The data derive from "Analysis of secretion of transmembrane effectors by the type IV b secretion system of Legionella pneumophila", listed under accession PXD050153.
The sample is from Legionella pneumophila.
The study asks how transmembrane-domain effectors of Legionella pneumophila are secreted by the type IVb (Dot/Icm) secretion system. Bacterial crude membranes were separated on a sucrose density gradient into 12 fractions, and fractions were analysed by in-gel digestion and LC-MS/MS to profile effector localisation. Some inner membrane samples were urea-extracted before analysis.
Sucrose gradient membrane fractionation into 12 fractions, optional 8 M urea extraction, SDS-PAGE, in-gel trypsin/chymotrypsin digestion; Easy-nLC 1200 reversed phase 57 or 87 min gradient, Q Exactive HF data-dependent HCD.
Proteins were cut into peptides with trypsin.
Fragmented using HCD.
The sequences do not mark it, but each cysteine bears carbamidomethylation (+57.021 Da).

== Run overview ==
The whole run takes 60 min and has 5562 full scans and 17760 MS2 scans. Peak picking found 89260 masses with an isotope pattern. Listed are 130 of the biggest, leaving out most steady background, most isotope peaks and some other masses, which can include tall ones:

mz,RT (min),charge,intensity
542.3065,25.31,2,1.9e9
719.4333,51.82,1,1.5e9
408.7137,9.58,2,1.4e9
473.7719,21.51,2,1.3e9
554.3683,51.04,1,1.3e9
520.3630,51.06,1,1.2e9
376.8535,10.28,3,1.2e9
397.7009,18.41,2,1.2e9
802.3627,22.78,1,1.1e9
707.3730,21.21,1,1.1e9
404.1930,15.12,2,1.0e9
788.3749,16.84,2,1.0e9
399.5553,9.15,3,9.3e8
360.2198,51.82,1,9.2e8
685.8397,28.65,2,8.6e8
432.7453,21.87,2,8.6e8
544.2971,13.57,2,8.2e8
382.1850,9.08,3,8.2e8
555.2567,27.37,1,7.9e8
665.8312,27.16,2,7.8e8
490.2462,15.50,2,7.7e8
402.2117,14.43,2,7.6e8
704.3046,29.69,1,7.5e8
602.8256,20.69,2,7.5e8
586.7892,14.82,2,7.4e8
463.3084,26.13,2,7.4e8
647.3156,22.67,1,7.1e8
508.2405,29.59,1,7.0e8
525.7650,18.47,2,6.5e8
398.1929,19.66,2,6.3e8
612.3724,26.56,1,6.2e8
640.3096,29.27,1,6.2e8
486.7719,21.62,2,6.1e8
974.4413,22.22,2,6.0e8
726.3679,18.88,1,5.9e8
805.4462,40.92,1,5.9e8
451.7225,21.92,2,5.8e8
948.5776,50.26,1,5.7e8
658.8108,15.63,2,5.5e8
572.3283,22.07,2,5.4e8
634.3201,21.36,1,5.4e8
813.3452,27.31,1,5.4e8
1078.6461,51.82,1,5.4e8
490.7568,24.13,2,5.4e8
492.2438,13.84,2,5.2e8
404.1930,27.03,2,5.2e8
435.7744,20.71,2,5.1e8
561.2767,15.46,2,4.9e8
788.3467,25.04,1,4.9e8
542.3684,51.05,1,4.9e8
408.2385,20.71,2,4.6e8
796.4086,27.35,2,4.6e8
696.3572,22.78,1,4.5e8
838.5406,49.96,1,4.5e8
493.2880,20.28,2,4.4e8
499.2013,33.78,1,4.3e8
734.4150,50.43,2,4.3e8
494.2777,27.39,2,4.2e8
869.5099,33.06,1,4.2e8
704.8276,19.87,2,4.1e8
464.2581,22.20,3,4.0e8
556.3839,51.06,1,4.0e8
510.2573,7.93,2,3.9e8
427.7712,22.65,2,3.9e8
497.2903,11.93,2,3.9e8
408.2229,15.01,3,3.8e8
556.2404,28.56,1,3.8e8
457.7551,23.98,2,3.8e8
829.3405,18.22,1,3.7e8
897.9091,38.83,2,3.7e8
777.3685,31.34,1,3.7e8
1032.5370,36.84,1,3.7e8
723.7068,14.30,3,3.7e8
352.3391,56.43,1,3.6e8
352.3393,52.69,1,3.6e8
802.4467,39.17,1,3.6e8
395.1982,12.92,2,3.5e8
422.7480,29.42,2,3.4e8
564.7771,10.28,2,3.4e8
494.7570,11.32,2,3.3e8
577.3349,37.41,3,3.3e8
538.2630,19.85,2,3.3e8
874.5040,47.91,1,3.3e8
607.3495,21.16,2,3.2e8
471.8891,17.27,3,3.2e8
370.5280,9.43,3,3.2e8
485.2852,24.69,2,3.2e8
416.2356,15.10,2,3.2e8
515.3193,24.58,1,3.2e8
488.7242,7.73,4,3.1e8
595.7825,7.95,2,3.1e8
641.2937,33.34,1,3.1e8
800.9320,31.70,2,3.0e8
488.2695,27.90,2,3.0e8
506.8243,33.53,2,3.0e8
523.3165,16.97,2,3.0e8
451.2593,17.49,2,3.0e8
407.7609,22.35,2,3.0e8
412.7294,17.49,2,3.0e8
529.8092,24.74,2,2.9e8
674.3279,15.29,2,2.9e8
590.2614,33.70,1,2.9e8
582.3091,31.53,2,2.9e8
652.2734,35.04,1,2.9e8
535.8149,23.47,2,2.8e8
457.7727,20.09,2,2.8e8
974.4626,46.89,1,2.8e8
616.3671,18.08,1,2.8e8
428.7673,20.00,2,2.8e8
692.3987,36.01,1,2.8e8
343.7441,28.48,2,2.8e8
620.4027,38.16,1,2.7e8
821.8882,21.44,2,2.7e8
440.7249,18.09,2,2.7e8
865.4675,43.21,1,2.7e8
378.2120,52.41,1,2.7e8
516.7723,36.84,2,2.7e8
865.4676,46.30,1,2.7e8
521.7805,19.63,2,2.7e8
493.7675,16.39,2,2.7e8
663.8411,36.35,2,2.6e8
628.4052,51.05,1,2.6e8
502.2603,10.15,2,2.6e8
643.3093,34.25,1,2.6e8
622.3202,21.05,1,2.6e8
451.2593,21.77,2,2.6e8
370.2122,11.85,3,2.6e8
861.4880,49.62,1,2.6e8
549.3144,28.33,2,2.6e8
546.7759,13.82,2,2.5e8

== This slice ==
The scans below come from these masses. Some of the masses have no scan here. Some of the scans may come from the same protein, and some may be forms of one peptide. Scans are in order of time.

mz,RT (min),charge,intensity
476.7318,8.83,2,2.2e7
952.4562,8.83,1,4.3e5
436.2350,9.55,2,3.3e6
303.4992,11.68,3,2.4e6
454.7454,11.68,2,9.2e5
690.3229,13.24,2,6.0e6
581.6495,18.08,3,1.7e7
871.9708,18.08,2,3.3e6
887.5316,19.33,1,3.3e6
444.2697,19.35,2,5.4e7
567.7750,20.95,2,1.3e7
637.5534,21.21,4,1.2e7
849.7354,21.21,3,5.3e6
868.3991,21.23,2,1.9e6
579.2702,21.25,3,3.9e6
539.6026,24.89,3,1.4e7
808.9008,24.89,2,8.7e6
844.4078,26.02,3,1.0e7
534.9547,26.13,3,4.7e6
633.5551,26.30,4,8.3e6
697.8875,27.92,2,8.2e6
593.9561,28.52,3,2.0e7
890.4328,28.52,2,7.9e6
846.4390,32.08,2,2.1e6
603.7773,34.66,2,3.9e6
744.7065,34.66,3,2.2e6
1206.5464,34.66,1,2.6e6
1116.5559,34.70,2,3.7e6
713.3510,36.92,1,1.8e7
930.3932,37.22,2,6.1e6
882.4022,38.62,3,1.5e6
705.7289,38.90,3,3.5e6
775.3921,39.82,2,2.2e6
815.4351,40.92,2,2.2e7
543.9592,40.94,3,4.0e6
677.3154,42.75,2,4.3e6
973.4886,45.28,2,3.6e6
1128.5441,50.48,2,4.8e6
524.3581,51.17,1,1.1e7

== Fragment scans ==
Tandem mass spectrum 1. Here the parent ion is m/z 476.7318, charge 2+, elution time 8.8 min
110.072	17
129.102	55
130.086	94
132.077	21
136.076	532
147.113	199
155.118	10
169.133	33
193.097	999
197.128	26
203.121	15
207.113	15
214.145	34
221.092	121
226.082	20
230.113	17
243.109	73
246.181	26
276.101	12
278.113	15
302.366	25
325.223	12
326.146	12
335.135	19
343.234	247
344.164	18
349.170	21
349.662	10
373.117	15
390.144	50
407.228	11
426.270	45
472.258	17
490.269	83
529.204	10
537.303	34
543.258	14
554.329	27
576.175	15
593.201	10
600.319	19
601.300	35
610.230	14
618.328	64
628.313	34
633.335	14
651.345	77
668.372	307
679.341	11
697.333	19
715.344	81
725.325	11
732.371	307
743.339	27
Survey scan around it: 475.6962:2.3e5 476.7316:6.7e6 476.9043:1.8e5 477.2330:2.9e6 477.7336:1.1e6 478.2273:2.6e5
Ion assignments:
147.113 y1
246.181 y2
343.234 y3
490.269 y4
618.328 y5
732.371 y6
221.092 b2
335.135 b3
610.230 b5
129.102 y1-H2O
130.086 y1-NH3
325.223 y3-H2O
426.270 y4-CH4SO
472.258 y4-H2O
554.329 y5-CH4SO
601.300 y5-NH3
668.372 y6-CH4SO
715.344 y6-NH3
593.201 b5-NH3
193.097 a2
169.133 PV-CO internal
197.128 PV internal
243.109 NQ internal
276.101 QM(+15.99) internal
278.113 YN internal
344.164 M(+15.99)PV internal
390.144 NQM(+15.99) internal
136.076 imm Y
Best hit: GYNQM(+15.99)PVK
Estimated probability: 0.99
Source protein: C-type cytochrome (JBK99_13805, A0AAN5TC03)

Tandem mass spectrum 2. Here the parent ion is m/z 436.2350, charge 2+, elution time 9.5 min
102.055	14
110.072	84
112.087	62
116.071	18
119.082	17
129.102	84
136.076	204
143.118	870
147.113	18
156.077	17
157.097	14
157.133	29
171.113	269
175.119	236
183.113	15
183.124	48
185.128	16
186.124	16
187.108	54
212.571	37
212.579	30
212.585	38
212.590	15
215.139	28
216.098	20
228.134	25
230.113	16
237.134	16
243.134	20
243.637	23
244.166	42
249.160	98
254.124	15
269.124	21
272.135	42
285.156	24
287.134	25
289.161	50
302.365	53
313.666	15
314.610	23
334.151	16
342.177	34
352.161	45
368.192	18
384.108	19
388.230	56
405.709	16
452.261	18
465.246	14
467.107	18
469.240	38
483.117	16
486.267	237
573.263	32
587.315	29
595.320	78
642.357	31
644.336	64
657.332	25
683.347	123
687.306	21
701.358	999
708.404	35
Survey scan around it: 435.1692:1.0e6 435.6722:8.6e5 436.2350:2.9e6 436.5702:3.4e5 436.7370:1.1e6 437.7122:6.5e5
Ion assignments:
175.119 y1
486.267 y4
243.637 y4^2
587.315 y5
644.336 y6
701.358 y7
171.113 b2
228.134 b3
285.156 b4
272.135 y2-H2O
469.240 y4-NH3
313.666 y6-H2O^2
683.347 y7-H2O
342.177 y7-H2O^2
368.192 b5-H2O
465.246 b6-H2O
143.118 a2
129.102 VG-CO internal
157.097 VG internal
216.098 GGT internal
112.087 imm R-NH3
Best hit: AVGGTPVDR
Estimated probability: 0.98
Source protein: Acyltransferase (JBJ86_10860, A0AAN5PI43)

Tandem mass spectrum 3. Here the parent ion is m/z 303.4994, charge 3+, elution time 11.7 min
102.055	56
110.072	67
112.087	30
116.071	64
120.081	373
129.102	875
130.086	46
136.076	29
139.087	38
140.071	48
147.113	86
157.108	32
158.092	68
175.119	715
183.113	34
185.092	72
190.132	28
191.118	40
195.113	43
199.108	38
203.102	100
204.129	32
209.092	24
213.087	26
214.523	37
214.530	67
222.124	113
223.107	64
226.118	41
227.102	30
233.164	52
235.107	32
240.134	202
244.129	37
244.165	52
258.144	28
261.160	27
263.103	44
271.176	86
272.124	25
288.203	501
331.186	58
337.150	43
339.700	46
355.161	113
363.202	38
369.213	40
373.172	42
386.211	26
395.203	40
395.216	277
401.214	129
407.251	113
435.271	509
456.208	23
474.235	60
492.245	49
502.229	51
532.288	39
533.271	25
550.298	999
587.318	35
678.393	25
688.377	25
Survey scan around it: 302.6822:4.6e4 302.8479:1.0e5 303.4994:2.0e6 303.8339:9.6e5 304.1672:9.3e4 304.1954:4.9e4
Ion assignments:
175.119 y1
288.203 y2
435.271 y3
550.298 y4
678.393 y5
339.700 y5^2
157.108 y1-H2O
158.092 y1-NH3
271.176 y2-NH3
532.288 y4-H2O
533.271 y4-NH3
331.186 y5-NH3^2
395.216 y6-H2O^2
213.087 b2-H2O
456.208 b4-H2O
203.102 a2
233.164 FI-CO internal
235.107 DF-CO internal
240.134 EK-H2O internal
244.129 KD internal
258.144 EK internal
261.160 FI internal
263.103 DF internal
355.161 EKD-H2O internal
373.172 EKD internal
102.055 imm E
112.087 imm R-NH3
120.081 imm F
Best hit: TEKDFIR
Estimated probability: 0.99
Source protein: C-type cytochrome (JBK99_13805, A0AAN5TC03)

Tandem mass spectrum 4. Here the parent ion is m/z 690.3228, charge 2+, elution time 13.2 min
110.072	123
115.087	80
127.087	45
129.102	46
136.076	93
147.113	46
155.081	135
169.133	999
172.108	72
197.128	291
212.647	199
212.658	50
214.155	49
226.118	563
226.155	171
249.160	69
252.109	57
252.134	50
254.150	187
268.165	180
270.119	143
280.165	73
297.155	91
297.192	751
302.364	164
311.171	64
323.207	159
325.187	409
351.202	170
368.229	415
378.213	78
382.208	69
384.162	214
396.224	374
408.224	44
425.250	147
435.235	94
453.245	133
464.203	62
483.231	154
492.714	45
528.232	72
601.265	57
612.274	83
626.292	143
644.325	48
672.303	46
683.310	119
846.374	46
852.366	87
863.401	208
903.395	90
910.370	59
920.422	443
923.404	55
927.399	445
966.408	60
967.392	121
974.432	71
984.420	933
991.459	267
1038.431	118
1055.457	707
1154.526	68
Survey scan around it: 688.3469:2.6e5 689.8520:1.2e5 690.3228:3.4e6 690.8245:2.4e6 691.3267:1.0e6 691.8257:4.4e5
Ion assignments:
270.119 y2
384.162 y3
483.231 y4
612.274 y5
683.310 y6
927.399 y8
464.203 y8^2
984.420 y9
492.714 y9^2
1055.457 y10
528.232 y10^2
1154.526 y11
626.292 y12^2
226.118 b3
325.187 b4
396.224 b5
453.245 b6
252.109 y2-H2O
863.401 y8-CH4SO
910.370 y8-NH3
920.422 y9-CH4SO
966.408 y9-H2O
967.392 y9-NH3
991.459 y10-CH4SO
1038.431 y10-NH3
378.213 b5-H2O
435.235 b6-H2O
297.192 a4
368.229 a5
425.250 a6
127.087 GP-CO internal
155.081 GP internal
169.133 PV-CO internal
197.128 PV internal
254.150 GPV internal
268.165 PVA internal
110.072 imm H
Best hit: AGPVAGPM(+15.99)AEVNHN
Estimated probability: 0.99
Source protein: C-type cytochrome (JBK99_13805, A0AAN5TC03)

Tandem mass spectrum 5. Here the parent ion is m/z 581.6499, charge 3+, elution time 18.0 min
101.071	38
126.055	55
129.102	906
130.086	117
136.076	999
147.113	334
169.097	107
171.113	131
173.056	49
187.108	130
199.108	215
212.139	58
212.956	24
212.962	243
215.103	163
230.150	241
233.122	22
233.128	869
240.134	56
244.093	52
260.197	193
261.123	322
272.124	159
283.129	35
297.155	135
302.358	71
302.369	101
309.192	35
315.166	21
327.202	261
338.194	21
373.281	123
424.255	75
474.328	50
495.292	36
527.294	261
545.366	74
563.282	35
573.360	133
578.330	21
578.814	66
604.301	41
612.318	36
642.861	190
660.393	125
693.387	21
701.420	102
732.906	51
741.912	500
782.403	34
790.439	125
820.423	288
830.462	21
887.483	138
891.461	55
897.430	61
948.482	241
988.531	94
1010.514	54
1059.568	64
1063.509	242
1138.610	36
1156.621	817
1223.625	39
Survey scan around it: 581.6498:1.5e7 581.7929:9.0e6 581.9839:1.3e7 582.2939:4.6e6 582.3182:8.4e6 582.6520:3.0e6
Ion assignments:
147.113 y1
260.197 y2
373.281 y3
573.360 y5
701.420 y6
830.462 y7
887.483 y8
988.531 y9
1059.568 y10
1156.621 y11
578.814 y11^2
642.861 y12^2
693.387 y13^2
741.912 y14^2
790.439 y15^2
527.294 y15^3
261.123 b2
129.102 y1-H2O
130.086 y1-NH3
1138.610 y11-H2O
732.906 y14-H2O^2
233.128 a2
169.097 PA internal
171.113 PT-CO internal
199.108 PT internal
212.139 TK-H2O internal
230.150 TK internal
309.192 PTK-H2O internal
327.202 PTK internal
424.255 PPTK internal
495.292 PTKPA internal
101.071 imm Q
136.076 imm Y
Best hit: YPPTKPATGEQAELIK
Estimated probability: 0.99
Source protein: C-type cytochrome (JBK99_13805, A0AAN5TC03)
Probable co-eluting peptide: VDGACDATIIK (2+), giving b2 215.103, b3 272.124, y4 474.328, y5 545.366, y6 660.393, y7 820.423, y8 891.461, y9 948.482, y10 1063.509

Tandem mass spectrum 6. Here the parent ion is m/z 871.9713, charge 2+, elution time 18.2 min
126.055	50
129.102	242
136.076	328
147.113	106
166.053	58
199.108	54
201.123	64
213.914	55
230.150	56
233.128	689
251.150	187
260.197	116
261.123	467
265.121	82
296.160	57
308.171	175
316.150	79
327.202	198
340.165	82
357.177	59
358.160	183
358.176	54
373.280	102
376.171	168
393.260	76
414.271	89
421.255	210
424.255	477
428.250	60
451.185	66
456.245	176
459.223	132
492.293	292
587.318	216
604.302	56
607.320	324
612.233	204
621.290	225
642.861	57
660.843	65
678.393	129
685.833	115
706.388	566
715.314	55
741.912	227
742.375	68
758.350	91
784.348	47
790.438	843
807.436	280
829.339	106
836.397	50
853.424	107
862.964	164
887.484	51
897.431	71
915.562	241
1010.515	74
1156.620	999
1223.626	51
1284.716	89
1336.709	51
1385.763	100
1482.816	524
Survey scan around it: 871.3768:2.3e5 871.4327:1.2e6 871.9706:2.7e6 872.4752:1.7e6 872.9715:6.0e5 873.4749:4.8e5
Same neutral mass as scan 5, at another charge and at about the same time. Recurring here: that scan's y1, y2, y3, y8, y11, y12^2, y14^2 and y15^2.
Ion assignments:
147.113 y1
260.197 y2
373.280 y3
887.484 y8
1156.620 y11
1284.716 y12
642.861 y12^2
1385.763 y13
1482.816 y14
741.912 y14^2
790.438 y15^2
261.123 b2
358.176 b3
459.223 b4
587.318 b5
685.833 b13^2
742.375 b14^2
129.102 y1-H2O
340.165 b3-H2O
233.128 a2
862.964 precursor-H2O^2
199.108 PT internal
230.150 TK internal
296.160 PPT internal
327.202 PTK internal
424.255 PPTK internal
136.076 imm Y
Best hit: YPPTKPATGEQAELIK
Estimated probability: 0.99
Source protein: C-type cytochrome (JBK99_13805, A0AAN5TC03)

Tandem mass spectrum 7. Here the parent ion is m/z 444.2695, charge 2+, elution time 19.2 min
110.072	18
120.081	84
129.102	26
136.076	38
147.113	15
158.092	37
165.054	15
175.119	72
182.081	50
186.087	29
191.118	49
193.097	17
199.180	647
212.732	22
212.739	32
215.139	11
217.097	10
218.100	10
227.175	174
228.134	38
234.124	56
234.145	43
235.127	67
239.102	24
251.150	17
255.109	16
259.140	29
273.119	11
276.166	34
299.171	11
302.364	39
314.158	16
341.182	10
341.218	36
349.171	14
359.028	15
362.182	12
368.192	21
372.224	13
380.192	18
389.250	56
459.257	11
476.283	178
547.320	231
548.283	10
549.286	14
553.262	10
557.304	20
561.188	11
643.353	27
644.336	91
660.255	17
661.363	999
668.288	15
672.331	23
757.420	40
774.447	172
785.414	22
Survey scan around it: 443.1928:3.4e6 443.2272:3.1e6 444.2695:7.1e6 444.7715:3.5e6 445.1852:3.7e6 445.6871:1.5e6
Ion assignments:
175.119 y1
276.166 y2
389.250 y3
476.283 y4
547.320 y5
661.363 y6
774.447 y7
227.175 b2
341.218 b3
158.092 y1-NH3
259.140 y2-NH3
372.224 y3-NH3
459.257 y4-NH3
643.353 y6-H2O
644.336 y6-NH3
757.420 y7-NH3
199.180 a2
186.087 NA internal
215.139 LT internal
228.134 LN internal
255.109 NAS-H2O internal
273.119 NAS internal
299.171 LNA internal
Best hit: LLNASLTR
Estimated probability: 0.99
Source protein: C-type cytochrome (JBK99_13805, A0AAN5TC03)

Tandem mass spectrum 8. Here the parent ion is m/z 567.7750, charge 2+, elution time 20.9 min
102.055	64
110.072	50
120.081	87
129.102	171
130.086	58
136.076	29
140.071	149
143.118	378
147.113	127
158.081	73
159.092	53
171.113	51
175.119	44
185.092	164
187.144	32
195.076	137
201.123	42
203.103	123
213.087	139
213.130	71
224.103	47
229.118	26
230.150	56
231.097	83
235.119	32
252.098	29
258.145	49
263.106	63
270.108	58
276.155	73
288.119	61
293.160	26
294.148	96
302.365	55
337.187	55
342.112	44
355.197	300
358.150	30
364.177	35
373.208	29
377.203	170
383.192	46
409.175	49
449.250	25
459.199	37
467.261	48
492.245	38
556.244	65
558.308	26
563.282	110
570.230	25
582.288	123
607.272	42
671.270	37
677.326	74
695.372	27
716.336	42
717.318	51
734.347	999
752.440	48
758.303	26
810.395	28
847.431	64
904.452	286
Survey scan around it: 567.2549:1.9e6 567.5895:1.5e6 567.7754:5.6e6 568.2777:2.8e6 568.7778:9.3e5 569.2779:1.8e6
Ion assignments:
147.113 y1
276.155 y2
377.203 y3
563.282 y4
677.326 y5
734.347 y6
847.431 y7
904.452 y8
231.097 b2
288.119 b3
129.102 y1-H2O
130.086 y1-NH3
258.145 y2-H2O
716.336 y6-H2O
717.318 y6-NH3
213.087 b2-H2O
270.108 b3-H2O
383.192 b4-H2O
102.055 a1
203.103 a2
143.118 GI-CO internal
171.113 GI internal
358.150 GNW internal
459.199 GNWT internal
159.092 imm W
Best hit: ETGIGNWTEK
Estimated probability: 0.99
Source protein: C-type cytochrome (JBK99_13805, A0AAN5TC03)

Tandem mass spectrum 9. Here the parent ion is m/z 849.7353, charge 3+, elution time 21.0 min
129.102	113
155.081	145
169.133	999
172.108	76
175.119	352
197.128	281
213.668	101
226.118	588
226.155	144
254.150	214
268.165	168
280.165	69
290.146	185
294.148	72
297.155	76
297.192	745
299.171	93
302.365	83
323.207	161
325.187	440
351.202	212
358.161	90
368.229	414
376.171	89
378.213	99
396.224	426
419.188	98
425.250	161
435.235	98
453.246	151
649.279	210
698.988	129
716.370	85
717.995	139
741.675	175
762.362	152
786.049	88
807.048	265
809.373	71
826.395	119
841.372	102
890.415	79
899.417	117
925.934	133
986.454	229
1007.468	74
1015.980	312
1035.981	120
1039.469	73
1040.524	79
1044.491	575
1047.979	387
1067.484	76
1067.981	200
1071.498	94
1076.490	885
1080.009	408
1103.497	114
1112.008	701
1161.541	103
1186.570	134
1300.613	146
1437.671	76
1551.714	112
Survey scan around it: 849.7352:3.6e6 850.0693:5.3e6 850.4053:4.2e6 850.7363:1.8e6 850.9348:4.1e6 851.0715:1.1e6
Relative to scan 4, this peptide measures about 1167.55 Da heavier. The peaks in common include scan 4's b3, b4, b5 and b6. Moved by the same mass, divided by the ion's charge: scan 4's y2 to 1437.671 (y12 here), y3 to 1551.714 (y13 here), y8^2 to 1047.979 (y18^2 here), y9^2 to 1076.490 (y19^2 here), y10^2 to 1112.008 (y20^2 here).
Ion assignments:
175.119 y1
290.146 y2
419.188 y3
649.279 y5
762.362 y6
899.417 y7
986.454 y8
1186.570 y10
1300.613 y11
1437.671 y12
1551.714 y13
890.415 y15^2
925.934 y16^2
1047.979 y18^2
1076.490 y19^2
1112.008 y20^2
1161.541 y21^2
807.048 y22^3
226.118 b3
325.187 b4
396.224 b5
453.246 b6
1015.980 y18-CH4SO^2
1039.469 y18-NH3^2
1044.491 y19-CH4SO^2
1067.484 y19-H2O^2
1067.981 y19-NH3^2
1080.009 y20-CH4SO^2
1103.497 y20-NH3^2
378.213 b5-H2O
435.235 b6-H2O
297.192 a4
368.229 a5
425.250 a6
155.081 GP internal
169.133 PV-CO internal
197.128 PV internal
254.150 GPV internal
268.165 PVA internal
Best hit: AGPVAGPM(+15.99)AEVNHNSLSHLTEEDR
Estimated probability: 0.99
Source protein: C-type cytochrome (JBK99_13805, A0AAN5TC03)

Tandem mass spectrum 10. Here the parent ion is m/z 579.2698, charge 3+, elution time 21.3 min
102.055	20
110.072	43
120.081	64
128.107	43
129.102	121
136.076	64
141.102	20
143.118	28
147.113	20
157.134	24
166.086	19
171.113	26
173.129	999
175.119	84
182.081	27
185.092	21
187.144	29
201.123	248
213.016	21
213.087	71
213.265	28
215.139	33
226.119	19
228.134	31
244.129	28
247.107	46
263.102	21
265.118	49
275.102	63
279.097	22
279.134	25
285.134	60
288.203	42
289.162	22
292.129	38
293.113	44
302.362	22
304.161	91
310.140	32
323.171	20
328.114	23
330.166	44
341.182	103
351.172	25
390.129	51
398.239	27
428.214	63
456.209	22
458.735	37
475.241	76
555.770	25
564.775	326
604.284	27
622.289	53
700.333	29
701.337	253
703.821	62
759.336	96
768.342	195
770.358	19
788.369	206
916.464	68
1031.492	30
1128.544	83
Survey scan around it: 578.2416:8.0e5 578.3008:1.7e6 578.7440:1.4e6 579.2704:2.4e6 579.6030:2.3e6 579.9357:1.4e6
Ion assignments:
175.119 y1
289.162 y2
475.241 y3
604.284 y4
701.337 y5
351.172 y5^2
788.369 y6
916.464 y7
458.735 y7^2
1031.492 y8
1128.544 y9
564.775 y9^2
622.289 y10^2
703.821 y11^2
768.342 y12^2
201.123 b2
330.166 b3
770.358 y6-H2O
555.770 y9-H2O^2
759.336 y12-H2O^2
173.129 a2
185.092 SP internal
213.087 DP internal
244.129 DK internal
265.118 EY-CO internal
275.102 EY-H2O internal
279.097 YD internal
293.113 EY internal
328.114 DPD internal
341.182 PDK internal
428.214 PDKS internal
456.209 DPDK internal
102.055 imm E
136.076 imm Y
Best hit: SIEYDPDKSPEWNR
Estimated probability: 0.99
Source protein: C-type cytochrome (JBK99_13805, A0AAN5TC03)

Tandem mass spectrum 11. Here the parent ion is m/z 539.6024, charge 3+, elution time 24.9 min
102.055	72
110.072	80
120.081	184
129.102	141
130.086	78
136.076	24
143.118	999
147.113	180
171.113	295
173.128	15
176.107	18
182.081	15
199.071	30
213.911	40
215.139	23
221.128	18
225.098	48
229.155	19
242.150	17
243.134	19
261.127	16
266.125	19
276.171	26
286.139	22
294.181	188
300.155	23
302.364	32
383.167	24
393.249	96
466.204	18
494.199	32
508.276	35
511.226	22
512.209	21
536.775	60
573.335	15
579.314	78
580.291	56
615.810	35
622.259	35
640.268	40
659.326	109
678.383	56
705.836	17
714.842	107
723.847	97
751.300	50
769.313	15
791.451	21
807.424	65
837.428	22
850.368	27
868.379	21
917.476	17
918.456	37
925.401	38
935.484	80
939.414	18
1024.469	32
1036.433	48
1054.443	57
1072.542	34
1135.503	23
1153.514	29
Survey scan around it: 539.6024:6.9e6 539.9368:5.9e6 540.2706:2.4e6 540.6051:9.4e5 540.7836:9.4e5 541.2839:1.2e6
Ion assignments:
147.113 y1
294.181 y2
393.249 y3
508.276 y4
579.314 y5
678.383 y6
807.424 y7
935.484 y8
1072.542 y9
536.775 y9^2
580.291 y10^2
615.810 y11^2
659.326 y12^2
723.847 y13^2
171.113 b2
300.155 b3
939.414 b9
129.102 y1-H2O
130.086 y1-NH3
276.171 y2-H2O
917.476 y8-H2O
918.456 y8-NH3
714.842 y13-H2O^2
143.118 a2
215.139 LE-CO internal
225.098 SH internal
243.134 LE internal
266.125 HQ internal
286.139 VAD internal
383.167 SASH internal
102.055 imm E
110.072 imm H
120.081 imm F
Best hit: GLESASHQEVADVFK
Estimated probability: 0.99
Source protein: C-type cytochrome (JBK99_13805, A0AAN5TC03)

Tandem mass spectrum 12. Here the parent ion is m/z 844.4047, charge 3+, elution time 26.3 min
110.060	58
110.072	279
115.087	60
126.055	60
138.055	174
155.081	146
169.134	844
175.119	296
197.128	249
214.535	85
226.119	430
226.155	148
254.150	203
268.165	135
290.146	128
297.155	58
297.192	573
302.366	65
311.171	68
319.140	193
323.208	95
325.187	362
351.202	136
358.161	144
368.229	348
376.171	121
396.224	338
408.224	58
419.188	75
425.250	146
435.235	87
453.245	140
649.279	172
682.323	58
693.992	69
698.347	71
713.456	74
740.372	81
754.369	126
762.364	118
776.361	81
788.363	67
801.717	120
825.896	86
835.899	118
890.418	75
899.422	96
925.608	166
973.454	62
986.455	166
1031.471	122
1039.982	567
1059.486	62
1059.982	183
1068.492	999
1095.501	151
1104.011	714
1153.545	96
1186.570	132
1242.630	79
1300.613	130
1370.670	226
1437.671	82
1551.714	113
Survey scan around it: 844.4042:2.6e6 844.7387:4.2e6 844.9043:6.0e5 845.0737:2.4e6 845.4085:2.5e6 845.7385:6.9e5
Against scan 9, the neutral mass is about 15.99 Da lighter. The peaks in common include that scan's y6, y7, y8, y10, y11, y12, y13 and y15^2. Moved by the same mass, divided by the ion's charge: that scan's y18^2 to 1039.982, y19^2 to 1068.492, y20^2 to 1104.011, y21^2 to 1153.545, y22^3 to 801.717.
Ion assignments:
175.119 y1
290.146 y2
419.188 y3
649.279 y5
762.364 y6
899.422 y7
986.455 y8
1186.570 y10
1300.613 y11
1437.671 y12
1551.714 y13
776.361 y13^2
825.896 y14^2
890.418 y15^2
1039.982 y18^2
1068.492 y19^2
1104.011 y20^2
1153.545 y21^2
801.717 y22^3
226.119 b3
325.187 b4
396.224 b5
453.245 b6
1031.471 y18-NH3^2
1059.486 y19-H2O^2
1059.982 y19-NH3^2
1095.501 y20-NH3^2
435.235 b6-H2O
297.192 a4
368.229 a5
425.250 a6
155.081 GP internal
169.134 PV-CO internal
197.128 PV internal
254.150 GPV internal
268.165 PVA internal
110.072 imm H
Best hit: AGPVAGPMAEVNHNSLSHLTEEDR
Estimated probability: 0.99
Source protein: C-type cytochrome (JBK99_13805, A0AAN5TC03)

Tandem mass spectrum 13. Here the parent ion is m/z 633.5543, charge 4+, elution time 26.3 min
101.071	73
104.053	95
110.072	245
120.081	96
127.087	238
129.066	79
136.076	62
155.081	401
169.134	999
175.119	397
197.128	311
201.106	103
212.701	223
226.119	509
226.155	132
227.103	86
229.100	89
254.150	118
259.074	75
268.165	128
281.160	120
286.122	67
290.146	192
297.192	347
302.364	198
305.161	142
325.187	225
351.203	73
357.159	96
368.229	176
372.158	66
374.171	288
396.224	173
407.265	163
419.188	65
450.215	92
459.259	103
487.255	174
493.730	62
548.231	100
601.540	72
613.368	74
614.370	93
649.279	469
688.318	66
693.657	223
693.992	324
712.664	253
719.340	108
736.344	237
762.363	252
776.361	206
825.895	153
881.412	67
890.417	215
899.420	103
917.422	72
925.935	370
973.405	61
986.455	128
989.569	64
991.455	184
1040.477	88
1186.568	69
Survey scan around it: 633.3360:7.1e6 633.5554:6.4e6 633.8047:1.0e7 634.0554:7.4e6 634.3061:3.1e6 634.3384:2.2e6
The same neutral mass as scan 12, in a different charge state and at about the same time. Recurring here: that scan's y5, y6, y7, y8, y10, y13^2, y14^2 and y15^2.
Ion assignments:
175.119 y1
290.146 y2
419.188 y3
548.231 y4
649.279 y5
762.363 y6
899.420 y7
450.215 y7^2
986.455 y8
493.730 y8^2
1186.568 y10
719.340 y12^2
776.361 y13^2
825.895 y14^2
890.417 y15^2
925.935 y16^2
991.455 y17^2
693.657 y18^3
712.664 y19^3
736.344 y20^3
601.540 y22^4
129.066 b2
226.119 b3
325.187 b4
396.224 b5
881.412 b10
917.422 y16-NH3^2
101.071 a2
297.192 a4
368.229 a5
127.087 GP-CO internal
155.081 GP internal
169.134 PV-CO internal
197.128 PV internal
201.106 PM-CO internal
229.100 PM internal
254.150 GPV internal
268.165 PVA internal
286.122 GPM internal
357.159 AGPM internal
104.053 imm M
110.072 imm H
693.992 y18^3 iso1
Best hit: AGPVAGPMAEVNHNSLSHLTEEDR
Estimated probability: 0.99
Source protein: C-type cytochrome (JBK99_13805, A0AAN5TC03)

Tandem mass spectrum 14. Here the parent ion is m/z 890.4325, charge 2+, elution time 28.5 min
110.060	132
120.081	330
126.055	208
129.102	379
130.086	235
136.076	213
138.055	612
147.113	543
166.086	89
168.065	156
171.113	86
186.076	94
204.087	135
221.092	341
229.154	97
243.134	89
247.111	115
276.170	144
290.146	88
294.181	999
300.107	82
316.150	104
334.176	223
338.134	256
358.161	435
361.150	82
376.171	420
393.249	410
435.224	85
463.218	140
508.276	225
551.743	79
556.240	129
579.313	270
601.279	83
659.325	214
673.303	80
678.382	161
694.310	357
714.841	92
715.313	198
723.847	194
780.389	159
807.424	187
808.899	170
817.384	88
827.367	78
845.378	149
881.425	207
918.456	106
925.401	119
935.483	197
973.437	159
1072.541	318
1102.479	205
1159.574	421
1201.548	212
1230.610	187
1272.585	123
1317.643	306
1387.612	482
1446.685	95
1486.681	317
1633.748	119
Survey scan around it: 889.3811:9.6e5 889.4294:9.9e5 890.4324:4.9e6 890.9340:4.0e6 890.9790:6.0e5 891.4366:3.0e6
Compared with scan 11, the neutral mass is about 163.07 Da heavier. Shared peaks include scan 11's y4, y5, y6, y7, y8, y9, y12^2 and y13^2. Shifted by that mass: that scan's b2 to 334.176 (b3 here), b3 to 463.218 (b4 here), b9 to 1102.479 (b10 here).
Ion assignments:
147.113 y1
294.181 y2
393.249 y3
508.276 y4
579.313 y5
678.382 y6
807.424 y7
935.483 y8
1072.541 y9
1159.574 y10
1230.610 y11
1317.643 y12
659.325 y12^2
1446.685 y13
723.847 y13^2
780.389 y14^2
808.899 y15^2
221.092 b2
334.176 b3
463.218 b4
845.378 b8
973.437 b9
1102.479 b10
551.743 b10^2
1201.548 b11
601.279 b11^2
1272.585 b12
1387.612 b13
694.310 b13^2
1486.681 b14
1633.748 b15
817.384 b15^2
129.102 y1-H2O
130.086 y1-NH3
276.170 y2-H2O
918.456 y8-NH3
714.841 y13-H2O^2
827.367 b8-H2O
435.224 a4
881.425 precursor-H2O^2
171.113 GL internal
243.134 LE internal
120.081 imm F
136.076 imm Y
Best hit: YGLESASHQEVADVFK
Estimated probability: 0.99
Source protein: C-type cytochrome (JBK99_13805, A0AAN5TC03)

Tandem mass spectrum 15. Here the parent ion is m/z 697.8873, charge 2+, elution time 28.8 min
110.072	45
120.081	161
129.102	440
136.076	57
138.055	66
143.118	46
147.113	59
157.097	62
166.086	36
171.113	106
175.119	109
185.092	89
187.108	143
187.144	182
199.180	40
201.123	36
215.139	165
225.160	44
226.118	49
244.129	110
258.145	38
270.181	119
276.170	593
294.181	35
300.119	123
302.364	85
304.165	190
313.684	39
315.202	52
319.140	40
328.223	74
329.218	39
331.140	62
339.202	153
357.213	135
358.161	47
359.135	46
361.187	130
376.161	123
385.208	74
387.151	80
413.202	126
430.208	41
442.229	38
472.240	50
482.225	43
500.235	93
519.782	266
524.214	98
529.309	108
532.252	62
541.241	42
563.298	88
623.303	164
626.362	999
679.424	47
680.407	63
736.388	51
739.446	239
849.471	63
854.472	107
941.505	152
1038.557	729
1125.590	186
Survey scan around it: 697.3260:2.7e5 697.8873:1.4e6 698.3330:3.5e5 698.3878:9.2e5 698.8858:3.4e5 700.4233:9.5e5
Ion assignments:
175.119 y1
529.309 y5
626.362 y6
739.446 y7
854.472 y8
941.505 y9
1038.557 y10
519.782 y10^2
1125.590 y11
563.298 y11^2
171.113 b2
270.181 b3
357.213 b4
339.202 b4-H2O
143.118 a2
329.218 a4
129.102 GV-CO internal
157.097 GV internal
185.092 SP internal
187.108 VS internal
226.118 GVS-H2O internal
244.129 GVS internal
258.145 SVA internal
300.119 PSD internal
387.151 SPSD internal
413.202 PSDL internal
Best hit: LGVSPSDLPPSVAR
Estimated probability: 0.99
Source protein: C-type cytochrome (JBK99_13805, A0AAN5TC03)

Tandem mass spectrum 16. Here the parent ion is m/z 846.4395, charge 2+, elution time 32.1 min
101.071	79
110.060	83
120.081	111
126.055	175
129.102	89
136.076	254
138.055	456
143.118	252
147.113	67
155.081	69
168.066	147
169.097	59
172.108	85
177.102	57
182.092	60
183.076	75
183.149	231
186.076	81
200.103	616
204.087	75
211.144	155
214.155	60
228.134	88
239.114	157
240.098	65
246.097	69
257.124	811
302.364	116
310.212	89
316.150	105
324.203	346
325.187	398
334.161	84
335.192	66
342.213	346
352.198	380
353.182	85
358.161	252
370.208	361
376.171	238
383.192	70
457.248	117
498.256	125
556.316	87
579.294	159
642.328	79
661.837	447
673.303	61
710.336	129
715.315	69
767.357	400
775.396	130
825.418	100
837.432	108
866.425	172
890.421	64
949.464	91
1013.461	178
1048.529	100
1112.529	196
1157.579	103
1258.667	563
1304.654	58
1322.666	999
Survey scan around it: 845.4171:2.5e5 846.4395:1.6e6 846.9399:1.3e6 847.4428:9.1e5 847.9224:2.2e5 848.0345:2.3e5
Ion assignments:
147.113 y1
335.192 y3
498.256 y4
710.336 y6
767.357 y7
866.425 y8
1013.461 y9
1112.529 y10
1322.666 y12
661.837 y12^2
200.103 b2
257.124 b3
370.208 b4
129.102 y1-H2O
949.464 y9-CH4SO
1048.529 y10-CH4SO
1258.667 y12-CH4SO
1304.654 y12-H2O
182.092 b2-H2O
183.076 b2-NH3
239.114 b3-H2O
240.098 b3-NH3
352.198 b4-H2O
353.182 b4-NH3
101.071 a1
172.108 a2
342.213 a4
837.432 precursor-H2O^2
155.081 GP internal
183.149 IP-CO internal
211.144 IP internal
310.212 PIV internal
457.248 PIVM(+15.99) internal
556.316 PIVM(+15.99)V internal
136.076 imm Y
Best hit: QAGIPIVM(+15.99)VGPDYSTK
Estimated probability: 0.99
Source protein: Acyltransferase (JBJ86_10860, A0AAN5PI43)

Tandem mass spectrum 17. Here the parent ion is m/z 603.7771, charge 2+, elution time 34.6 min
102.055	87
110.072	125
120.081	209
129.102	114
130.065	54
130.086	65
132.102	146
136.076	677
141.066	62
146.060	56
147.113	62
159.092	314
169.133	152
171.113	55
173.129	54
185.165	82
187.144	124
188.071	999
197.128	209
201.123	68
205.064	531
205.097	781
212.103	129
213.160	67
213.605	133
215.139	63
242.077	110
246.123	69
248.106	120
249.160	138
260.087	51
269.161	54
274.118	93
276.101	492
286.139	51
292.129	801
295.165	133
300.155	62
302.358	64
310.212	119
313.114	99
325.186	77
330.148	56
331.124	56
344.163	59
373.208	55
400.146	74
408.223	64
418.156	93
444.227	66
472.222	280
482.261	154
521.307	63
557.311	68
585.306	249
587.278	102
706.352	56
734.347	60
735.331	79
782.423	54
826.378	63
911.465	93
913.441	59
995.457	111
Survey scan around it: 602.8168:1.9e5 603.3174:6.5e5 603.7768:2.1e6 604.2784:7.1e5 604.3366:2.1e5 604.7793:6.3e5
Ion assignments:
205.097 y1
292.129 y2
735.331 y7
205.064 b2
276.101 b3
472.222 b5
585.306 b6
274.118 y2-H2O
913.441 y9-H2O
141.066 b2-CH4SO
212.103 b3-CH4SO
408.223 b5-CH4SO
521.307 b6-CH4SO
826.378 b9-H2O
248.106 a3
444.227 a5
557.311 a6
242.077 GDS-H2O internal
260.087 GDS internal
286.139 IGD internal
310.212 PVI internal
325.186 GAPV internal
331.124 GDSA internal
482.261 PVIGD internal
159.092 imm W
Best hit: M(+15.99)GAPVIGDSASW
Estimated probability: 0.99
Source protein: C-type cytochrome (JBK99_13805, A0AAN5TC03)

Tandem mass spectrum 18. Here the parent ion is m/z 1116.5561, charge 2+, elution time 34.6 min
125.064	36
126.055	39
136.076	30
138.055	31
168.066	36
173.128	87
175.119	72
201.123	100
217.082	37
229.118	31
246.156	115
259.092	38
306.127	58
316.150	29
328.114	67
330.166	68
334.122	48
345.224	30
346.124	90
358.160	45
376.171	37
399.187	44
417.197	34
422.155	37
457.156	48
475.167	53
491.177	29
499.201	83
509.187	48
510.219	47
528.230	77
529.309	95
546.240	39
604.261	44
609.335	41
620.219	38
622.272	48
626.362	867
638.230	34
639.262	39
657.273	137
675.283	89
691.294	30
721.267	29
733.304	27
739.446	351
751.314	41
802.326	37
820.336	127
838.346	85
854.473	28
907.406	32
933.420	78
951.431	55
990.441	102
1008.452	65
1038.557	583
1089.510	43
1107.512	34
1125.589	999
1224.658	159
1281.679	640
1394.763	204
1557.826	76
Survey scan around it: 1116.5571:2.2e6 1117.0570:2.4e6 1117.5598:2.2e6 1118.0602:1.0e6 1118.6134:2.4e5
Compared with scan 15, the neutral mass is about 837.34 Da heavier. Recurring here: scan 15's y1, y5, y6, y7, y8, y10 and y11. Shifted by that mass: scan 15's b2 to 1008.452 (b9 here), b3 to 1107.512 (b10 here).
Ion assignments:
175.119 y1
246.156 y2
345.224 y3
529.309 y5
626.362 y6
739.446 y7
854.473 y8
1038.557 y10
1125.589 y11
1224.658 y12
1281.679 y13
1394.763 y14
1557.826 y15
201.123 b2
330.166 b3
417.197 b4
546.240 b5
675.283 b6
838.346 b7
951.431 b8
1008.452 b9
1107.512 b10
609.335 y6-NH3
399.187 b4-H2O
528.230 b5-H2O
657.273 b6-H2O
820.336 b7-H2O
933.420 b8-H2O
990.441 b9-H2O
1089.510 b10-H2O
173.128 a2
217.082 ES internal
229.118 VE internal
259.092 EE internal
316.150 VES internal
328.114 ESE-H2O internal
346.124 ESE internal
422.155 EEY internal
475.167 ESEE internal
509.187 SEEY internal
136.076 imm Y
Best hit: TVESEEYLGVSPSDLPPSVAR
Estimated probability: 0.99
Source protein: C-type cytochrome (JBK99_13805, A0AAN5TC03)

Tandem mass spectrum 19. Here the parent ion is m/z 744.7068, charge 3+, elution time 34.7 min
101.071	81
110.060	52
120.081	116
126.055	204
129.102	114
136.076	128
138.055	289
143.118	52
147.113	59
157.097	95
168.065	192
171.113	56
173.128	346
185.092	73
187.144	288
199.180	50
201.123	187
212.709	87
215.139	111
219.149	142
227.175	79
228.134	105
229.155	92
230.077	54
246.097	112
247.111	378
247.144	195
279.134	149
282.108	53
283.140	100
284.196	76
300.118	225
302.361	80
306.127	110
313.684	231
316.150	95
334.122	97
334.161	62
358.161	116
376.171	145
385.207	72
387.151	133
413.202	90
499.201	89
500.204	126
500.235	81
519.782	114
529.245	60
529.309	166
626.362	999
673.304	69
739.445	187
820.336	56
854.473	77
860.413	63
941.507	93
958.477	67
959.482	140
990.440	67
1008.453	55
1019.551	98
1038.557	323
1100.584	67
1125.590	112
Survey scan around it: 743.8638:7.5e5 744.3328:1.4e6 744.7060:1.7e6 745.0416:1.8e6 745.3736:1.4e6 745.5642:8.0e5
Same neutral mass as scan 18, at another charge and at about the same time. The peaks in common include scan 18's b2, b9, y5, y6, y7, y8, y10 and y11.
Ion assignments:
529.309 y5
626.362 y6
313.684 y6^2
739.445 y7
854.473 y8
941.507 y9
1038.557 y10
519.782 y10^2
1125.590 y11
201.123 b2
1008.453 b9
820.336 b7-H2O
990.440 b9-H2O
173.128 a2
282.108 PSD-H2O internal
300.118 PSD internal
316.150 VES internal
387.151 SPSD internal
413.202 PSDL internal
136.076 imm Y
Best hit: TVESEEYLGVSPSDLPPSVAR
Estimated probability: 0.90
Source protein: C-type cytochrome (JBK99_13805, A0AAN5TC03)

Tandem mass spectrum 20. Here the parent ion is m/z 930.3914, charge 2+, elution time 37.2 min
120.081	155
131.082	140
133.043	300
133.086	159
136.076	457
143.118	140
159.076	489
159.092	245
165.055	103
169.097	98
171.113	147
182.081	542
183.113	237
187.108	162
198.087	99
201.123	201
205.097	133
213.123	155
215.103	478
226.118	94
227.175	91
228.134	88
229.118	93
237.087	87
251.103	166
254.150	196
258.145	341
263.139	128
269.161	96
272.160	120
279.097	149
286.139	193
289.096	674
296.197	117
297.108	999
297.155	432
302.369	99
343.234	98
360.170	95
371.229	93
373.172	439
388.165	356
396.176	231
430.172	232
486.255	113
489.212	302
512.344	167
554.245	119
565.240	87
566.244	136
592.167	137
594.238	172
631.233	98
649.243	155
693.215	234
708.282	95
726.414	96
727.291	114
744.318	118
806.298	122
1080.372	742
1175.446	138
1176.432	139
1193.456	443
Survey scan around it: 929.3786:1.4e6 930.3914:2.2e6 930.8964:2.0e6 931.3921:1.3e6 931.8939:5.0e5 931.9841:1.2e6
Ion assignments:
182.081 y1
297.108 y2
396.176 y3
554.245 y5
289.096 b3
388.165 b4
489.212 b5
649.243 b6
1080.372 b10
1193.456 b11
279.097 y2-H2O
631.233 b6-H2O
1175.446 b11-H2O
1176.432 b11-NH3
360.170 a4
254.150 ISA-H2O internal
258.145 SAV internal
272.160 ISA internal
286.139 AVD internal
371.229 ISAV internal
373.172 SAVD internal
133.043 imm C(cam)
136.076 imm Y
Best hit: GACVTCSDNDIISAVDY
Estimated probability: 0.99
Source protein: C-type cytochrome (JBK99_13805, A0AAN5TC03)

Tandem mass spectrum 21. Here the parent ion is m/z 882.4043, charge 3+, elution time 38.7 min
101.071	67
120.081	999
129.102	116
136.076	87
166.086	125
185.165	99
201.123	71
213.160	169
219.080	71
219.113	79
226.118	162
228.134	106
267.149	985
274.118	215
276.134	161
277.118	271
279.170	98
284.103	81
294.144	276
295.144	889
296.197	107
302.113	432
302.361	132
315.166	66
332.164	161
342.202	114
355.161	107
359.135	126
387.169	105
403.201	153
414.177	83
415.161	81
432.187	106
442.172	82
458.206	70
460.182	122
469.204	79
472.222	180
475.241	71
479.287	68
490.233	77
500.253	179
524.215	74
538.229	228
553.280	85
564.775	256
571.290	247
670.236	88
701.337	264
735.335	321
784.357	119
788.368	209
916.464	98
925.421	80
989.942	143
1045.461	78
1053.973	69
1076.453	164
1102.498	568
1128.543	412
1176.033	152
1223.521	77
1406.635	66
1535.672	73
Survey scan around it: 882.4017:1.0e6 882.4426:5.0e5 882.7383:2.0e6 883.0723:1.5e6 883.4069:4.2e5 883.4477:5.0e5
Against scan 10, this peptide measures about 909.40 Da heavier. Shared peaks include scan 10's y3, y5, y6, y7, y9 and y9^2.
Ion assignments:
475.241 y3
701.337 y5
788.368 y6
916.464 y7
1128.543 y9
564.775 y9^2
1406.635 y11
1535.672 y12
925.421 y15^2
989.942 y16^2
1053.973 y17^2
1102.498 y18^2
735.335 y18^3
1176.033 y19^2
784.357 y19^3
295.144 b2
1045.461 y17-NH3^2
267.149 a2
201.123 SI internal
226.118 PQ internal
315.166 NSI internal
355.161 PQE internal
469.204 PQEN internal
101.071 imm Q
120.081 imm F
136.076 imm Y
Best hit: FFFPQENSIEYDPDKSPEWNR
Estimated probability: 0.99
Source protein: C-type cytochrome (JBK99_13805, A0AAN5TC03)

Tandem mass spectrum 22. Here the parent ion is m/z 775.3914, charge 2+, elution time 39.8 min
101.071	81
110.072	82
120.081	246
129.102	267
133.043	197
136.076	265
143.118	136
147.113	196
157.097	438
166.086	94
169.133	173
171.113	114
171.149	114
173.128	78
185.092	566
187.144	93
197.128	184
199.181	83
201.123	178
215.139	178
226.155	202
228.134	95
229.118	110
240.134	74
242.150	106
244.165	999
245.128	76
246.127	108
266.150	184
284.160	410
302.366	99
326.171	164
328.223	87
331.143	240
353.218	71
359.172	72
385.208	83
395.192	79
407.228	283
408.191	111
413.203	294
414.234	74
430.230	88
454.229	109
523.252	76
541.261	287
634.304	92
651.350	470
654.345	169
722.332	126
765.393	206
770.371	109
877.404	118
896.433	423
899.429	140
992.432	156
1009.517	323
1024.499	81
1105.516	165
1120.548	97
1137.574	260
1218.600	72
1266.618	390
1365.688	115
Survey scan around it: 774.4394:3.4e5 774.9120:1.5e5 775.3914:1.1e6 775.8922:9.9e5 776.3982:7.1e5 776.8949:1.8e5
Ion assignments:
147.113 y1
244.165 y2
407.228 y3
651.350 y5
765.393 y6
896.433 y7
1009.517 y8
1137.574 y9
1266.618 y10
1365.688 y11
185.092 b2
284.160 b3
413.203 b4
541.261 b5
654.345 b6
899.429 b8
129.102 y1-H2O
226.155 y2-H2O
1120.548 y9-NH3
266.150 b3-H2O
395.192 b4-H2O
523.252 b5-H2O
157.097 a2
385.208 a4
169.133 PV-CO internal
197.128 PV internal
201.123 VE-CO internal
229.118 VE internal
242.150 QI internal
245.128 PF internal
326.171 PVE internal
359.172 IMN internal
408.191 PFY internal
454.229 PVEQ internal
101.071 imm Q
120.081 imm F
136.076 imm Y
Best hit: SPVEQIMNPFYPK
Estimated probability: 0.99
Source protein: C-type cytochrome (JBK99_13805, A0AAN5TC03)

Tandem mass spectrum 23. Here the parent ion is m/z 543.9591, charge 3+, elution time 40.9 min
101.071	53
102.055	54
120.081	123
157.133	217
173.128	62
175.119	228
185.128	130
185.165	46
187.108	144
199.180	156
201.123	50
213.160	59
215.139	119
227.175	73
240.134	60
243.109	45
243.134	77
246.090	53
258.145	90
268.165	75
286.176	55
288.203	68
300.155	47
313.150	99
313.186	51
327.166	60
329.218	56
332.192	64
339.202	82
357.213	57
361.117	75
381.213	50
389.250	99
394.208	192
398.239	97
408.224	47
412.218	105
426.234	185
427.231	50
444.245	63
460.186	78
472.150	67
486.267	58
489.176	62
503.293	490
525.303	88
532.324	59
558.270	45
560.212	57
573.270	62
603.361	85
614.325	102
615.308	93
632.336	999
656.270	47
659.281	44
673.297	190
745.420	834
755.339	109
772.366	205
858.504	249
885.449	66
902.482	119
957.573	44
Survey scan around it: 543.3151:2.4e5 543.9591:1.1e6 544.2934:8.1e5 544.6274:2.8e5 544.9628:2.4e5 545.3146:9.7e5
Ion assignments:
175.119 y1
288.203 y2
389.250 y3
503.293 y4
632.336 y5
745.420 y6
858.504 y7
957.573 y8
185.128 b2
313.186 b3
427.231 b4
558.270 b5
673.297 b6
772.366 b7
885.449 b8
486.267 y4-NH3
614.325 y5-H2O
615.308 y5-NH3
656.270 b6-NH3
755.339 b7-NH3
157.133 a2
185.165 VL-CO internal
199.180 LI-CO internal
213.160 VL internal
215.139 TI internal
227.175 LI internal
243.109 QN internal
243.134 IE internal
246.090 NM internal
361.117 NMD internal
460.186 NMDV internal
489.176 QNMD internal
101.071 imm Q
102.055 imm E
Best hit: IAQNMDVLIENTIR
Estimated probability: 0.99
Source protein: C-type cytochrome (JBK99_13805, A0AAN5TC03)

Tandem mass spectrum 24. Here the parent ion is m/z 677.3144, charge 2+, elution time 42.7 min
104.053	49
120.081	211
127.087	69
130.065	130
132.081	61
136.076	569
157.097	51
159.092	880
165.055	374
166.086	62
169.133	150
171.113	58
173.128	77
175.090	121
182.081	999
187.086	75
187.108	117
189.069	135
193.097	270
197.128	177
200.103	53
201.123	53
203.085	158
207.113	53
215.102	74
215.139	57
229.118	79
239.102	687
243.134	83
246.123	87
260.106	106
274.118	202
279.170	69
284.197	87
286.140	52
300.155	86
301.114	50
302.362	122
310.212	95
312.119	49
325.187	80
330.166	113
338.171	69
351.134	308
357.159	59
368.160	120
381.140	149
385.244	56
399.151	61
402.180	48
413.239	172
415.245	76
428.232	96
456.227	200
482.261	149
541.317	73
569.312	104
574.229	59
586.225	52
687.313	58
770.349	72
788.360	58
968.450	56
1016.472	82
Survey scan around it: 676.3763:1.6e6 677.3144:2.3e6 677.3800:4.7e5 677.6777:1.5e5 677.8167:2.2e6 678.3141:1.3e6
Ion assignments:
182.081 y1
368.160 y2
189.069 b2
260.106 b3
357.159 b4
456.227 b5
569.312 b6
968.450 b11-H2O
428.232 a5
541.317 a6
286.140 IGD internal
310.212 PVI internal
325.187 GAPV internal
482.261 PVIGD internal
104.053 imm M
136.076 imm Y
159.092 imm W
Best hit: MGAPVIGDSASWY
Estimated probability: 0.99
Source protein: C-type cytochrome (JBK99_13805, A0AAN5TC03)

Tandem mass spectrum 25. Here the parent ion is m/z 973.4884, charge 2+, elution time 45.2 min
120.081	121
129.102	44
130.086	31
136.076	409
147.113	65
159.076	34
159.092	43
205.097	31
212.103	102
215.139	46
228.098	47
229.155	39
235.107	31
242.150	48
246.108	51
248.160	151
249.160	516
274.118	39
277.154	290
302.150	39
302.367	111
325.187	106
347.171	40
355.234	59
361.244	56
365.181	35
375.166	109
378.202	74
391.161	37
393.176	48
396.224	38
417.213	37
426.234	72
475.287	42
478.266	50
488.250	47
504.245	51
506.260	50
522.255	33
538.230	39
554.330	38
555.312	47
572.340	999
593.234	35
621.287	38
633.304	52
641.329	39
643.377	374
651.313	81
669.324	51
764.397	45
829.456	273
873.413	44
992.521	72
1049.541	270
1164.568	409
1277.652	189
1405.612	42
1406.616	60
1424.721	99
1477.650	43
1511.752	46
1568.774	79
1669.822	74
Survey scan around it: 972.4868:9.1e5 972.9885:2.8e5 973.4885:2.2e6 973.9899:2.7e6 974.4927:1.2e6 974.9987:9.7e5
Ion assignments:
147.113 y1
248.160 y2
361.244 y3
475.287 y4
572.340 y5
643.377 y6
829.456 y7
992.521 y8
1049.541 y9
1164.568 y10
1277.652 y11
1424.721 y12
1511.752 y13
1568.774 y14
1669.822 y15
277.154 b2
378.202 b3
522.255 b5
669.324 b6
129.102 y1-H2O
130.086 y1-NH3
554.330 y5-H2O
555.312 y5-NH3
488.250 y8-NH3^2
417.213 b4-H2O
504.245 b5-H2O
651.313 b6-H2O
764.397 b7-H2O
249.160 a2
641.329 a6
159.076 TG internal
212.103 PN internal
215.139 LT internal
228.098 TGS-H2O internal
235.107 SF internal
246.108 TGS internal
325.187 PNI internal
393.176 TGSF internal
396.224 APNI internal
426.234 PNIT internal
120.081 imm F
136.076 imm Y
159.092 imm W
Best hit: YLTGSFIDGYWAPNITK
Estimated probability: 0.99
Source protein: C-type cytochrome (JBK99_13805, A0AAN5TC03)

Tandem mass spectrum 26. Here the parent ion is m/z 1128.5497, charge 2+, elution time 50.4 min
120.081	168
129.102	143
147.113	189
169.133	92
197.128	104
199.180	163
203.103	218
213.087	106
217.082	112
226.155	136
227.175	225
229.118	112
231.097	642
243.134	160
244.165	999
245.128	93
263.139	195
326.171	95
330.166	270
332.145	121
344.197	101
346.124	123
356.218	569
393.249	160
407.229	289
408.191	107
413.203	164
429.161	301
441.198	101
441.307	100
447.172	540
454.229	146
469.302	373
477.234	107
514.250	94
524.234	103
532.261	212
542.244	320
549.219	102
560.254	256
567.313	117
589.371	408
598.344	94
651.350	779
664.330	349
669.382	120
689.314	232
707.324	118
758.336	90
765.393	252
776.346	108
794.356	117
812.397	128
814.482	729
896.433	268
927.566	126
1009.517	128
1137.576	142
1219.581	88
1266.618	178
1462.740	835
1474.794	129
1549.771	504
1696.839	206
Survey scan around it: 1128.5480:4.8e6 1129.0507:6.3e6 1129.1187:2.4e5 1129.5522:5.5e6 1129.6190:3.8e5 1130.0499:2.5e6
Compared with scan 22, the neutral mass is about 706.32 Da heavier. The peaks in common include that scan's y2, y3, y5, y6, y7, y8, y9 and y10.
Ion assignments:
147.113 y1
244.165 y2
407.229 y3
651.350 y5
765.393 y6
896.433 y7
1009.517 y8
1137.576 y9
1266.618 y10
1462.740 y12
1549.771 y13
1696.839 y14
231.097 b2
332.145 b3
447.172 b4
560.254 b5
707.324 b6
794.356 b7
129.102 y1-H2O
226.155 y2-H2O
213.087 b2-H2O
429.161 b4-H2O
542.244 b5-H2O
689.314 b6-H2O
776.346 b7-H2O
203.103 a2
532.261 a5
169.133 PV-CO internal
197.128 PV internal
217.082 TD internal
229.118 DL internal
245.128 PF internal
326.171 PVE internal
330.166 TDL internal
346.124 ETD internal
408.191 PFY internal
413.203 SPVE internal
454.229 PVEQ internal
477.234 TDLF internal
567.313 PVEQI internal
120.081 imm F
Best hit: TETDLFSPVEQIMNPFYPK
Estimated probability: 0.99
Source protein: C-type cytochrome (JBK99_13805, A0AAN5TC03)
Probable co-eluting peptide: IIELIEAGDFDLLPQPVFVK (2+), giving b2 227.175, b3 356.218, y3 393.249, b4 469.302, y5 589.371, y7 814.482, y8 927.566, y13 1474.794

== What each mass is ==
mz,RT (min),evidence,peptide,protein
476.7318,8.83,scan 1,GYNQM(+15.99)PVK,C-type cytochrome (A0AAN5TC03)
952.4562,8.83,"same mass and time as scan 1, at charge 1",GYNQM(+15.99)PVK,C-type cytochrome (A0AAN5TC03)
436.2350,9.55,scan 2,AVGGTPVDR,Acyltransferase (A0AAN5PI43)
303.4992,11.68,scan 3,TEKDFIR,C-type cytochrome (A0AAN5TC03)
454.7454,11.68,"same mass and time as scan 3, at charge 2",TEKDFIR,C-type cytochrome (A0AAN5TC03)
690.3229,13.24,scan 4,AGPVAGPM(+15.99)AEVNHN,C-type cytochrome (A0AAN5TC03)
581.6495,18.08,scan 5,YPPTKPATGEQAELIK,C-type cytochrome (A0AAN5TC03)
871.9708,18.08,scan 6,YPPTKPATGEQAELIK,C-type cytochrome (A0AAN5TC03)
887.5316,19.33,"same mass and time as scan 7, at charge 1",LLNASLTR,C-type cytochrome (A0AAN5TC03)
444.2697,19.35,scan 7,LLNASLTR,C-type cytochrome (A0AAN5TC03)
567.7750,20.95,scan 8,ETGIGNWTEK,C-type cytochrome (A0AAN5TC03)
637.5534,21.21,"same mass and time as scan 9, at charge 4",AGPVAGPM(+15.99)AEVNHNSLSHLTEEDR,C-type cytochrome (A0AAN5TC03)
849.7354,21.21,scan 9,AGPVAGPM(+15.99)AEVNHNSLSHLTEEDR,C-type cytochrome (A0AAN5TC03)
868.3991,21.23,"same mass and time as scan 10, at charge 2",SIEYDPDKSPEWNR,C-type cytochrome (A0AAN5TC03)
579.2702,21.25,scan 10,SIEYDPDKSPEWNR,C-type cytochrome (A0AAN5TC03)
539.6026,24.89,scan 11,GLESASHQEVADVFK,C-type cytochrome (A0AAN5TC03)
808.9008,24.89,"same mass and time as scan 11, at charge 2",GLESASHQEVADVFK,C-type cytochrome (A0AAN5TC03)
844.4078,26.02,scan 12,AGPVAGPMAEVNHNSLSHLTEEDR,C-type cytochrome (A0AAN5TC03)
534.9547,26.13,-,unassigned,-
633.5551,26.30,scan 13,AGPVAGPMAEVNHNSLSHLTEEDR,C-type cytochrome (A0AAN5TC03)
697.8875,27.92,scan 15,LGVSPSDLPPSVAR,C-type cytochrome (A0AAN5TC03)
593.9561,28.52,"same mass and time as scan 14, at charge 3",YGLESASHQEVADVFK,C-type cytochrome (A0AAN5TC03)
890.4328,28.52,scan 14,YGLESASHQEVADVFK,C-type cytochrome (A0AAN5TC03)
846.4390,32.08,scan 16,QAGIPIVM(+15.99)VGPDYSTK,Acyltransferase (A0AAN5PI43)
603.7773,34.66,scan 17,M(+15.99)GAPVIGDSASW,C-type cytochrome (A0AAN5TC03)
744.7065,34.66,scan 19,TVESEEYLGVSPSDLPPSVAR,C-type cytochrome (A0AAN5TC03)
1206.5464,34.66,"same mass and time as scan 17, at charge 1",M(+15.99)GAPVIGDSASW,C-type cytochrome (A0AAN5TC03)
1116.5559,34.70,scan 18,TVESEEYLGVSPSDLPPSVAR,C-type cytochrome (A0AAN5TC03)
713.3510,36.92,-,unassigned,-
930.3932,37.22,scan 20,GACVTCSDNDIISAVDY,C-type cytochrome (A0AAN5TC03)
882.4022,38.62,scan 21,FFFPQENSIEYDPDKSPEWNR,C-type cytochrome (A0AAN5TC03)
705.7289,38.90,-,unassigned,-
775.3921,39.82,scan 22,SPVEQIMNPFYPK,C-type cytochrome (A0AAN5TC03)
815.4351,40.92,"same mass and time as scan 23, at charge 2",IAQNMDVLIENTIR,C-type cytochrome (A0AAN5TC03)
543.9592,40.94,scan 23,IAQNMDVLIENTIR,C-type cytochrome (A0AAN5TC03)
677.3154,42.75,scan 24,MGAPVIGDSASWY,C-type cytochrome (A0AAN5TC03)
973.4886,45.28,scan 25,YLTGSFIDGYWAPNITK,C-type cytochrome (A0AAN5TC03)
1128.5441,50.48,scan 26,TETDLFSPVEQIMNPFYPK,C-type cytochrome (A0AAN5TC03)
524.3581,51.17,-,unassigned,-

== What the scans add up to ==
- Scans 1, 3, 4, 5, 6, 7, 8, 9, 10, 11, 12, 13, 14, 15, 17, 18, 19, 20, 21, 22, 23, 24, 25 and 26: 20 peptides of C-type cytochrome (JBK99_13805, A0AAN5TC03). These scans cover residues 50-84, 132-145, 215-235, 264-296, 304-327, 336-356, 374-386, 404-436 and 486-499 of its 537 residues.
- Scans 2 and 16: 2 peptides of Acyltransferase (JBJ86_10860, A0AAN5PI43). These scans cover residues 72-80 and 126-141 of its 187 residues.